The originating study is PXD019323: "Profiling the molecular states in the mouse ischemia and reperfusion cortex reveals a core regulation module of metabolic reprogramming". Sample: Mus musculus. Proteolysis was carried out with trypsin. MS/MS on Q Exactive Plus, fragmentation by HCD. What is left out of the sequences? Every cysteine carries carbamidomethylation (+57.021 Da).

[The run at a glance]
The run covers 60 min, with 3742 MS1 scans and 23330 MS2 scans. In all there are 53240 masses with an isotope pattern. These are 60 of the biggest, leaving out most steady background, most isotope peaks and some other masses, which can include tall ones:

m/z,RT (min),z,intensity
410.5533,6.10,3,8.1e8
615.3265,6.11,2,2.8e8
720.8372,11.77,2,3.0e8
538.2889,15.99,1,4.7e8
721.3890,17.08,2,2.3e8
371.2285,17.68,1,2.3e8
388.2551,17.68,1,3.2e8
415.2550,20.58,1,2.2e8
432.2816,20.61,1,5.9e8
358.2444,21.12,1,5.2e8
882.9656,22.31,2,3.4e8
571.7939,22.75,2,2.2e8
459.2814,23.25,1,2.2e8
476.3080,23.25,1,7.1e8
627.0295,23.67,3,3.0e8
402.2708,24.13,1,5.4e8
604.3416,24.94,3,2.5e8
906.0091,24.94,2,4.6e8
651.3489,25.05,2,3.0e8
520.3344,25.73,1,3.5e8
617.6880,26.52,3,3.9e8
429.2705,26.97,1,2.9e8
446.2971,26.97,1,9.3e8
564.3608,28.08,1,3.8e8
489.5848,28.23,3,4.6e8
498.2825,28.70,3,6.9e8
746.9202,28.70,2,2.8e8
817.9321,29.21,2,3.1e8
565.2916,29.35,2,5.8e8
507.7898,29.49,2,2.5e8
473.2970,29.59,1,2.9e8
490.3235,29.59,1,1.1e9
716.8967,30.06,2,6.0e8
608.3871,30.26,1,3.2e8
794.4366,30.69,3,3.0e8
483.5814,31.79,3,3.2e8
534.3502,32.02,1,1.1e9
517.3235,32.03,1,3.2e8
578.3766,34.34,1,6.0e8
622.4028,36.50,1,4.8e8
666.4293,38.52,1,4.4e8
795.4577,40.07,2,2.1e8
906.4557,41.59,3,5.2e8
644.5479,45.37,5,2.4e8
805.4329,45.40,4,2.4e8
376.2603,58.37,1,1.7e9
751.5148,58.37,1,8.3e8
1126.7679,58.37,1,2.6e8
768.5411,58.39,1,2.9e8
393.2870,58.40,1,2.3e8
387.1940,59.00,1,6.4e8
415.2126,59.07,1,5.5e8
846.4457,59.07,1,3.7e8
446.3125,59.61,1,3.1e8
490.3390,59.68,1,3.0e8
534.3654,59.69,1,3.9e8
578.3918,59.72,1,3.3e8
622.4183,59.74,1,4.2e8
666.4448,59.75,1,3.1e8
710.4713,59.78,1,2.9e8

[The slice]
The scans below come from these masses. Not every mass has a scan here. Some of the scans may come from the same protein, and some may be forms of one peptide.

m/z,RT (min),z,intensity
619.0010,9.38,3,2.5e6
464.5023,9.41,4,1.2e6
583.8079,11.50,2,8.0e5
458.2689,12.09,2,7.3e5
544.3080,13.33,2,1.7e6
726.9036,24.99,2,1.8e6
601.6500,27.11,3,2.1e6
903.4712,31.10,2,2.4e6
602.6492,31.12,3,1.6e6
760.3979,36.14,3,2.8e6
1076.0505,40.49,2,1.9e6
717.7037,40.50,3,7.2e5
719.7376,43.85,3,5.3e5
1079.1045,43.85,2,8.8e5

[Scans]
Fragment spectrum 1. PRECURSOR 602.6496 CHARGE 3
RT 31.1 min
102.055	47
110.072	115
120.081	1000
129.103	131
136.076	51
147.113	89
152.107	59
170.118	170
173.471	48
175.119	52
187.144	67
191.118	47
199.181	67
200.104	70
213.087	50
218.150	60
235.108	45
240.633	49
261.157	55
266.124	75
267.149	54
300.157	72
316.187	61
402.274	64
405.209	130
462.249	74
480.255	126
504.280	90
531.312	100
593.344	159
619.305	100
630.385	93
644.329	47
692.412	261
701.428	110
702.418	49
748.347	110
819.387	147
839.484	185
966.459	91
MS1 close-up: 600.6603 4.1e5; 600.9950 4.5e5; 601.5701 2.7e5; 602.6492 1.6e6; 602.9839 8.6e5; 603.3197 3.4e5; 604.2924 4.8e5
Fragment annotation:
m/z 147.113: y1 +K
m/z 218.150: y2 +A
m/z 402.274: y4 +AL
m/z 531.312: y5 +E
m/z 630.385: y6 +V
m/z 701.428: y7 +A
m/z 200.104: b2 +AQ
m/z 644.329: b5 +TK[hydroxyisobutyryl]E
m/z 129.103: y1-H2O
m/z 300.157: int(AVE)
m/z 102.055: immonium E
m/z 120.081: immonium F
Proposed peptide: AQTK[hydroxyisobutyryl]EQADFAVEALAK
Match confidence: 90%

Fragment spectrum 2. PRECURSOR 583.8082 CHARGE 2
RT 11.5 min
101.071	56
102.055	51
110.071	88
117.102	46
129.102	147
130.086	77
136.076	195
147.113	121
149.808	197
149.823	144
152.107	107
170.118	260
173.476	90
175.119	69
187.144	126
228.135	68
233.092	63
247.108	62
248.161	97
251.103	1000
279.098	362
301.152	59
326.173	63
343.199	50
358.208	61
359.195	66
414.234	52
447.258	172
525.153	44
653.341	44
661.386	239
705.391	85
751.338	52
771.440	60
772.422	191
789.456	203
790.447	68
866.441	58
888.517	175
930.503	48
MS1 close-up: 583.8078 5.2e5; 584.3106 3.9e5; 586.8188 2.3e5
Fragment annotation:
m/z 147.113: y1 +K
m/z 248.161: y2 +T
m/z 447.258: y4 +AQ
m/z 661.386: y5 +K[hydroxyisobutyryl]
m/z 789.456: y6 +Q
m/z 888.517: y7 +V
m/z 279.098: b2 +DY
m/z 129.102: y1-H2O
m/z 130.086: y1-NH3
m/z 358.208: y3-H2O
m/z 359.195: y3-NH3
m/z 771.440: y6-H2O
m/z 772.422: y6-NH3
m/z 251.103: a2
m/z 228.135: int(VQ)
m/z 301.152: int(AQT)
m/z 343.199: int(QK[hydroxyisobutyryl])
m/z 414.234: int(QK[hydroxyisobutyryl]A)
m/z 101.071: immonium Q
m/z 136.076: immonium Y
Proposed peptide: DYVQK[hydroxyisobutyryl]AQTK
Match confidence: 90%

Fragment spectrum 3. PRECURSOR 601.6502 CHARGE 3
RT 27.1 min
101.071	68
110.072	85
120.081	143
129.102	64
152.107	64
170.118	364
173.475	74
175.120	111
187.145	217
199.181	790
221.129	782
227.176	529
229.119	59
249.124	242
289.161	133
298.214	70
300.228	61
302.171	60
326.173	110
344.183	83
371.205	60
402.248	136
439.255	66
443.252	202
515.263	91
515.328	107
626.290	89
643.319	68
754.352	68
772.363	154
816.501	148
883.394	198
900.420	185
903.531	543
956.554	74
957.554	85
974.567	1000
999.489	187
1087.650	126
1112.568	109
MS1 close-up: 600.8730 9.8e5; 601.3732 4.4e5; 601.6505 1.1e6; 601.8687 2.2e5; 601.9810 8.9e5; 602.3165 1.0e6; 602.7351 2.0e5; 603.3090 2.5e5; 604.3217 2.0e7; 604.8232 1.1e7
Fragment annotation:
m/z 371.205: y3 +HSK
m/z 515.263: y5 +GS
m/z 643.319: y6 +Q
m/z 772.363: y7 +E
m/z 900.420: y8 +Q
m/z 999.489: y9 +V
m/z 1112.568: y10 +L
m/z 249.124: b2 +TF
m/z 903.531: b7
m/z 129.102: y1-H2O
m/z 626.290: y6-NH3
m/z 754.352: y7-H2O
m/z 883.394: y8-NH3
m/z 221.129: a2
m/z 229.119: int(VE)
m/z 326.173: int(EK[hydroxyisobutyryl]-H2O)
m/z 344.183: int(EK[hydroxyisobutyryl])
m/z 443.252: int(VEK[hydroxyisobutyryl])
m/z 101.071: immonium Q
m/z 110.072: immonium H
m/z 120.081: immonium F
Proposed peptide: TFVEK[hydroxyisobutyryl]LVQEQGSHSK
Match confidence: 85%

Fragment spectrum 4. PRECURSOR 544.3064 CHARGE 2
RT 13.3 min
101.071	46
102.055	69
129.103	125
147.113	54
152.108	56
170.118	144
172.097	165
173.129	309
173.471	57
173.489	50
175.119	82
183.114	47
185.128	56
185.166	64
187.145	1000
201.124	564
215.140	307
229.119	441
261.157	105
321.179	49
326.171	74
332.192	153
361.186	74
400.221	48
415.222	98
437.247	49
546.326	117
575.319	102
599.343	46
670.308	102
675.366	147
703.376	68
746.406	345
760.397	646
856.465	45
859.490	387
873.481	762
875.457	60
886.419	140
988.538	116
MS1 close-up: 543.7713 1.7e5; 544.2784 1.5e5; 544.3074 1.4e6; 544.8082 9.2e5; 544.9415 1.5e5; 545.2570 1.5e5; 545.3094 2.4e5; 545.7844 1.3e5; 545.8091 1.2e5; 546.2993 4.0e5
Fragment annotation:
m/z 147.113: y1 +K
m/z 261.157: y2 +N
m/z 332.192: y3 +A
m/z 546.326: y4 +K[hydroxyisobutyryl]
m/z 675.366: y5 +E
m/z 746.406: y6 +A
m/z 859.490: y7 +L
m/z 988.538: y8 +E
m/z 229.119: b2 +VE
m/z 129.103: y1-H2O
m/z 201.124: a2
m/z 400.221: int(K[hydroxyisobutyryl]AN)
m/z 415.222: int(AEK[hydroxyisobutyryl])
m/z 102.055: immonium E
Proposed peptide: VELAEK[hydroxyisobutyryl]ANK
Match confidence: 90%

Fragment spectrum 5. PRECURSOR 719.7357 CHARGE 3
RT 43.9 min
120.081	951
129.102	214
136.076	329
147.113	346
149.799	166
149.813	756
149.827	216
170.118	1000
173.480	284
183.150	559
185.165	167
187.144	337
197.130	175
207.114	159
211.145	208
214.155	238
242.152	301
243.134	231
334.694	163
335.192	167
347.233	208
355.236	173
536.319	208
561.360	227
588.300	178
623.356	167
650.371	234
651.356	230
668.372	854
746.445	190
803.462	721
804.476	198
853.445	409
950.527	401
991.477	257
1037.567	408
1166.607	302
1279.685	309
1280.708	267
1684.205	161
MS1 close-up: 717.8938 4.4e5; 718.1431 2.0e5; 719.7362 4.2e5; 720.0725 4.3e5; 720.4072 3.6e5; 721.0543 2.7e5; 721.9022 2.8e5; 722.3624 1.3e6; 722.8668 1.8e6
Fragment annotation:
m/z 147.113: y1 +K
m/z 347.233: y3 +TV
m/z 561.360: y4 +K[hydroxyisobutyryl]
m/z 746.445: y6 +NA
m/z 803.462: y7 +G
m/z 950.527: y8 +F
m/z 1037.567: y9 +S
m/z 1166.607: y10 +E
m/z 1279.685: y11 +L
m/z 242.152: b2 +QL
m/z 355.236: b3 +L
m/z 668.372: b6 +QAN
m/z 129.102: y1-H2O
m/z 536.319: b5-H2O
m/z 650.371: b6-H2O
m/z 651.356: b6-NH3
m/z 214.155: a2
m/z 183.150: int(PI-CO)
m/z 211.145: int(PI)
m/z 243.134: int(LE)
m/z 120.081: immonium F
Proposed peptide: QLLQANPILESFGNAK[hydroxyisobutyryl]TVK
Match confidence: 90%

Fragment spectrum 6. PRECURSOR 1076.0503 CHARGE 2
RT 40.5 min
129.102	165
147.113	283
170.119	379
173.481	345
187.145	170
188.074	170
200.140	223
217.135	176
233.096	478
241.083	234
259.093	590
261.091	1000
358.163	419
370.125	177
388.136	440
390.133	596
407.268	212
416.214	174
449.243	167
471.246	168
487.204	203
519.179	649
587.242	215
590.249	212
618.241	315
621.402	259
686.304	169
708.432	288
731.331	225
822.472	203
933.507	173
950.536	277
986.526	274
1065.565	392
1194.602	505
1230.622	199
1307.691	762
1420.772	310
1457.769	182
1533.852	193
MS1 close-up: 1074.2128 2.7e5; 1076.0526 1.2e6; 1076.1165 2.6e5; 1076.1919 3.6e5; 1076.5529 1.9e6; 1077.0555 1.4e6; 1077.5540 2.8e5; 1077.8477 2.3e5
Fragment annotation:
m/z 147.113: y1 +K
m/z 407.268: y3 +FI
m/z 621.402: y4 +K[hydroxyisobutyryl]
m/z 708.432: y5 +S
m/z 822.472: y6 +N
m/z 950.536: y7 +Q
m/z 1065.565: y8 +D
m/z 1194.602: y9 +E
m/z 1307.691: y10 +L
m/z 1420.772: y11 +L
m/z 1533.852: y12 +L
m/z 261.091: b2 +ME
m/z 390.133: b3 +E
m/z 519.179: b4 +E
m/z 618.241: b5 +V
m/z 731.331: b6 +L
m/z 129.102: y1-H2O
m/z 933.507: y7-NH3
m/z 233.096: a2
m/z 590.249: a5
m/z 241.083: int(EE-H2O)
m/z 259.093: int(EE)
m/z 358.163: int(EEV)
m/z 370.125: int(EEE-H2O)
m/z 388.136: int(EEE)
m/z 416.214: int(NSK[hydroxyisobutyryl])
m/z 449.243: int(SK[hydroxyisobutyryl]F)
m/z 471.246: int(EEVL)
m/z 487.204: int(EEEV)
Proposed peptide: MEEEVLLLEDQNSK[hydroxyisobutyryl]FIK
Match confidence: 90%

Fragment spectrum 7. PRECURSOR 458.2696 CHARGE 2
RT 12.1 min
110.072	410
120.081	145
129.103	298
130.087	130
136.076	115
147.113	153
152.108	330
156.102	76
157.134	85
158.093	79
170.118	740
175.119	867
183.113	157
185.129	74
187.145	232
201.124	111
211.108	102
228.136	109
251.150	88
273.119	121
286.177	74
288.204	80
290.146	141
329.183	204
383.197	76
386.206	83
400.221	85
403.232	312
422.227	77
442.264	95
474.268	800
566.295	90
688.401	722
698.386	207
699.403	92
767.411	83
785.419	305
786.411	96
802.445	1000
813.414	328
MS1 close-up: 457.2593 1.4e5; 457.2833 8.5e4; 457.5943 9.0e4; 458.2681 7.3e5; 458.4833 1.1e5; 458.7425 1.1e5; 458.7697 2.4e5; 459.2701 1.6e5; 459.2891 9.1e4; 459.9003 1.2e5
Fragment annotation:
m/z 175.119: y1 +R
m/z 290.146: y2 +D
m/z 403.232: y3 +L
m/z 474.268: y4 +A
m/z 688.401: y5 +K[hydroxyisobutyryl]
m/z 802.445: y6 +N
m/z 228.136: b2 +IN
m/z 442.264: b3 +K[hydroxyisobutyryl]
m/z 158.093: y1-NH3
m/z 273.119: y2-NH3
m/z 386.206: y3-NH3
m/z 785.419: y6-NH3
m/z 211.108: b2-NH3
m/z 157.134: int(AL-CO)
m/z 185.129: int(AL)
m/z 286.177: int(K[hydroxyisobutyryl]A)
m/z 329.183: int(NK[hydroxyisobutyryl])
m/z 400.221: int(NK[hydroxyisobutyryl]A)
Proposed peptide: INK[hydroxyisobutyryl]ALDR
Match confidence: 90%

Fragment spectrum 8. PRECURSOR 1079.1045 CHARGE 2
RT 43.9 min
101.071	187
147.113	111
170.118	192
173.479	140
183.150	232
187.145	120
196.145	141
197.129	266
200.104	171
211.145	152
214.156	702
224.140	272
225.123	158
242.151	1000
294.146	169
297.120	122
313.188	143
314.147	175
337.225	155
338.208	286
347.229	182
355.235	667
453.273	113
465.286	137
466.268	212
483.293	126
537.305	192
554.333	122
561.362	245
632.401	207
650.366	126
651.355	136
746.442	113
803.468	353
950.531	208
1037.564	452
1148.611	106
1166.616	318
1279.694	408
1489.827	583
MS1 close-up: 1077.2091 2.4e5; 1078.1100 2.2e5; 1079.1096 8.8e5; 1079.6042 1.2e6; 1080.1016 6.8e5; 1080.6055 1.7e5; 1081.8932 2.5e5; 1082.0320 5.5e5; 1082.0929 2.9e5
The same neutral mass as scan 5, at another charge and at about the same time. Shared peaks include that scan's y3, y4, y6, y7, y8, y9, y10 and y11.
Fragment annotation:
m/z 147.113: y1 +K
m/z 347.229: y3 +TV
m/z 561.362: y4 +K[hydroxyisobutyryl]
m/z 632.401: y5 +A
m/z 746.442: y6 +N
m/z 803.468: y7 +G
m/z 950.531: y8 +F
m/z 1037.564: y9 +S
m/z 1166.616: y10 +E
m/z 1279.694: y11 +L
m/z 1489.827: y13 +PI
m/z 242.151: b2 +QL
m/z 355.235: b3 +L
m/z 483.293: b4 +Q
m/z 554.333: b5 +A
m/z 1148.611: y10-H2O
m/z 224.140: b2-H2O
m/z 225.123: b2-NH3
m/z 337.225: b3-H2O
m/z 338.208: b3-NH3
m/z 465.286: b4-H2O
m/z 466.268: b4-NH3
m/z 537.305: b5-NH3
m/z 650.366: b6-H2O
m/z 651.355: b6-NH3
m/z 101.071: a1
m/z 214.156: a2
m/z 183.150: int(PI-CO)
m/z 200.104: int(QA)
m/z 211.145: int(PI)
m/z 313.188: int(LQA)
m/z 314.147: int(QAN)
m/z 453.273: int(PILE)
Proposed peptide: QLLQANPILESFGNAK[hydroxyisobutyryl]TVK
Match confidence: 90%

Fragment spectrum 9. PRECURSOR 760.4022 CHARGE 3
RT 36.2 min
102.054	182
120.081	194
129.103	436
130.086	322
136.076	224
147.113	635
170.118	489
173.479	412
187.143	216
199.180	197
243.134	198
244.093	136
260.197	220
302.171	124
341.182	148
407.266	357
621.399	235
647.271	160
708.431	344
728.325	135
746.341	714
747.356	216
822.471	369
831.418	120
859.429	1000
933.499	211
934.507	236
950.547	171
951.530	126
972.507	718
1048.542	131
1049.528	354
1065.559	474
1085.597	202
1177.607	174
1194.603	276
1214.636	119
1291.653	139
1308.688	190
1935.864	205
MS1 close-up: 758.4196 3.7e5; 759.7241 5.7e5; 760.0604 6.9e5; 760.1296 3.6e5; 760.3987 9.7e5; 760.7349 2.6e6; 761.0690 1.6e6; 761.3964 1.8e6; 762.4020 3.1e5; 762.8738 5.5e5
Relative to scan 6, this peptide measures about 128.10 Da heavier. The peaks in common include scan 6's y1, y3, y4, y5, y6, y8 and y9. Moved by the same mass: scan 6's b4 to 647.271 (b5 here), b5 to 746.341 (b6 here), b6 to 859.429 (b7 here).
Fragment annotation:
m/z 147.113: y1 +K
m/z 260.197: y2 +I
m/z 407.266: y3 +F
m/z 621.399: y4 +K[hydroxyisobutyryl]
m/z 708.431: y5 +S
m/z 822.471: y6 +N
m/z 1065.559: y8 +DQ
m/z 1194.603: y9 +E
m/z 647.271: b5
m/z 746.341: b6 +V
m/z 859.429: b7 +L
m/z 972.507: b8 +L
m/z 1085.597: b9 +L
m/z 1214.636: b10 +E
m/z 129.103: y1-H2O
m/z 130.086: y1-NH3
m/z 933.499: y7-NH3
m/z 1048.542: y8-NH3
m/z 728.325: b6-H2O
m/z 243.134: int(LE)
m/z 244.093: int(DQ)
m/z 302.171: int(SK[hydroxyisobutyryl])
m/z 102.054: immonium E
m/z 120.081: immonium F
m/z 934.507: y7-NH3 13C
Proposed peptide: KMEEEVLLLEDQNSK[hydroxyisobutyryl]FIK
Match confidence: 90%

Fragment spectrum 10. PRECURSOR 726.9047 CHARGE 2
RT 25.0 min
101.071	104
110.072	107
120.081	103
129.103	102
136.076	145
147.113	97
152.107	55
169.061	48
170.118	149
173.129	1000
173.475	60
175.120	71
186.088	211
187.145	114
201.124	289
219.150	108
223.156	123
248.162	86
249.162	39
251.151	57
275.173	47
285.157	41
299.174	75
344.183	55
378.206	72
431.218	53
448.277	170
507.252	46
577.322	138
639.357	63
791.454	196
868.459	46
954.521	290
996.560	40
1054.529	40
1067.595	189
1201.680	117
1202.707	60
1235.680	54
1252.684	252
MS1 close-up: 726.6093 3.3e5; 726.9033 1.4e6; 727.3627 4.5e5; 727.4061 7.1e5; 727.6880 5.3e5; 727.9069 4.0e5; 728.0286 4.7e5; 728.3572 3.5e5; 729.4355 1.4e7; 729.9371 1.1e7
Fragment annotation:
m/z 147.113: y1 +K
m/z 248.162: y2 +T
m/z 448.277: y4 +SL
m/z 577.322: y5 +E
m/z 791.454: y6 +K[hydroxyisobutyryl]
m/z 954.521: y7 +Y
m/z 1067.595: y8 +L
m/z 1252.684: y10 +GQ
m/z 201.124: b2 +TV
m/z 129.103: y1-H2O
m/z 173.129: a2
m/z 186.088: int(GQ)
m/z 285.157: int(VGQ)
m/z 299.174: int(GQL)
m/z 344.183: int(K[hydroxyisobutyryl]E)
m/z 378.206: int(YK[hydroxyisobutyryl])
m/z 431.218: int(K[hydroxyisobutyryl]ES)
m/z 101.071: immonium Q
m/z 136.076: immonium Y
Proposed peptide: TVGQLYK[hydroxyisobutyryl]ESLTK
Match confidence: 90%

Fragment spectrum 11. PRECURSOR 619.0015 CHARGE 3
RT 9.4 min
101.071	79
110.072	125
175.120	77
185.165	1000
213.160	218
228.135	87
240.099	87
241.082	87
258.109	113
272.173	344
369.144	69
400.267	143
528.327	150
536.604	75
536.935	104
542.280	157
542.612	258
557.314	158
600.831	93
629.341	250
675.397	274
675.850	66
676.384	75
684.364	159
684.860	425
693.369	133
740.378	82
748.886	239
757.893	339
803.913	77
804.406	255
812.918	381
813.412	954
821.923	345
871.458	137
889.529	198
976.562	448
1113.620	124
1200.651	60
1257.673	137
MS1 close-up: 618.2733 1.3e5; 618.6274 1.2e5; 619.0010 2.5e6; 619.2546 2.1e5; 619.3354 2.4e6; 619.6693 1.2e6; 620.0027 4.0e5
Fragment annotation:
m/z 175.120: y1 +R
m/z 272.173: y2 +P
m/z 400.267: y3 +K
m/z 528.327: y4 +Q
m/z 675.397: y5 +F
m/z 889.529: y6 +K[hydroxyisobutyryl]
m/z 976.562: y7 +S
m/z 1113.620: y8 +H
m/z 557.314: y8^2
m/z 1200.651: y9 +S
m/z 600.831: y9^2
m/z 1257.673: y10 +G
m/z 629.341: y10^2
m/z 693.369: y11^2 +Q
m/z 757.893: y12^2 +E
m/z 821.923: y13^2 +Q
m/z 871.458: y14^2 +V
m/z 213.160: b2 +LV
m/z 684.364: y11-H2O^2
m/z 684.860: y11-NH3^2
m/z 748.886: y12-H2O^2
m/z 812.918: y13-H2O^2
m/z 813.412: y13-NH3^2
m/z 185.165: a2
m/z 228.135: int(VQ)
m/z 240.099: int(QE-H2O)
m/z 258.109: int(QE)
m/z 101.071: immonium Q
m/z 110.072: immonium H
Proposed peptide: LVQEQGSHSK[hydroxyisobutyryl]FQKPR
Match confidence: 90%

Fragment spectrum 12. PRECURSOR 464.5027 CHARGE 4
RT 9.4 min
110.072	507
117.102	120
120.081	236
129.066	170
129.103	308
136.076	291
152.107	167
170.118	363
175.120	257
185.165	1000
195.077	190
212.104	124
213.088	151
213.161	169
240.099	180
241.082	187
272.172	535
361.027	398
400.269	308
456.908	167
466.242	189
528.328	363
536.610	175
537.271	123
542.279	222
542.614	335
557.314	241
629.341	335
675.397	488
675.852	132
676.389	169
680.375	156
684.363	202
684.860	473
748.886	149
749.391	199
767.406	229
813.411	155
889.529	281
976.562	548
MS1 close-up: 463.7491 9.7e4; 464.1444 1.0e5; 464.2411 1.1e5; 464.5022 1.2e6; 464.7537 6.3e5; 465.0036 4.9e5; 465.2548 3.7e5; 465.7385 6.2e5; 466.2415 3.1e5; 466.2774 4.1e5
The same neutral mass as scan 11, at another charge and at about the same time. Shared peaks include that scan's y2, y3, y4, y5, y6, y7, y8^2 and y10^2.
Fragment annotation:
m/z 175.120: y1 +R
m/z 272.172: y2 +P
m/z 400.269: y3 +K
m/z 528.328: y4 +Q
m/z 675.397: y5 +F
m/z 889.529: y6 +K[hydroxyisobutyryl]
m/z 976.562: y7 +S
m/z 557.314: y8^2 +H
m/z 629.341: y10^2 +GS
m/z 213.161: b2 +LV
m/z 684.363: y11-H2O^2
m/z 684.860: y11-NH3^2
m/z 748.886: y12-H2O^2
m/z 813.411: y13-NH3^2
m/z 185.165: a2
m/z 110.072: immonium H
m/z 120.081: immonium F
m/z 749.391: y12-H2O^2 13C
Proposed peptide: LVQEQGSHSK[hydroxyisobutyryl]FQKPR
Match confidence: 90%

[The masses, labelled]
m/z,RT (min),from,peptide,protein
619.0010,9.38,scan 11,LVQEQGSHSK[hydroxyisobutyryl]FQKPR,Myh10
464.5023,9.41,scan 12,LVQEQGSHSK[hydroxyisobutyryl]FQKPR,Myh10
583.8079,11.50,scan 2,DYVQK[hydroxyisobutyryl]AQTK,Myh10 (or a close relative)
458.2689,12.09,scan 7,INK[hydroxyisobutyryl]ALDR,Myh10
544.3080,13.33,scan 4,VELAEK[hydroxyisobutyryl]ANK,Myh10
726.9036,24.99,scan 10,TVGQLYK[hydroxyisobutyryl]ESLTK,Myh10
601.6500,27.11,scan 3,TFVEK[hydroxyisobutyryl]LVQEQGSHSK,Myh10
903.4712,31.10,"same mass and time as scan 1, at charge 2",AQTK[hydroxyisobutyryl]EQADFAVEALAK,Myh10
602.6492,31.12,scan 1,AQTK[hydroxyisobutyryl]EQADFAVEALAK,Myh10
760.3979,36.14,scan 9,KMEEEVLLLEDQNSK[hydroxyisobutyryl]FIK,Myh10
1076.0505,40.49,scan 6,MEEEVLLLEDQNSK[hydroxyisobutyryl]FIK,Myh10
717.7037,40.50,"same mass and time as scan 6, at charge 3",MEEEVLLLEDQNSK[hydroxyisobutyryl]FIK,Myh10
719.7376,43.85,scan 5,QLLQANPILESFGNAK[hydroxyisobutyryl]TVK,Myh10
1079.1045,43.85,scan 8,QLLQANPILESFGNAK[hydroxyisobutyryl]TVK,Myh10

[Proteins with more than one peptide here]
- Scans 1, 2, 3, 4, 5, 6, 7, 8, 9, 10, 11 and 12: 10 peptides of Myosin-10 (Myh10, Q61879). These scans cover residues 217-235, 406-426, 440-446, 548-567, 652-663, 982-999 and 1276-1284 of its 1976 residues. 1 of the peptides could also come from a close relative.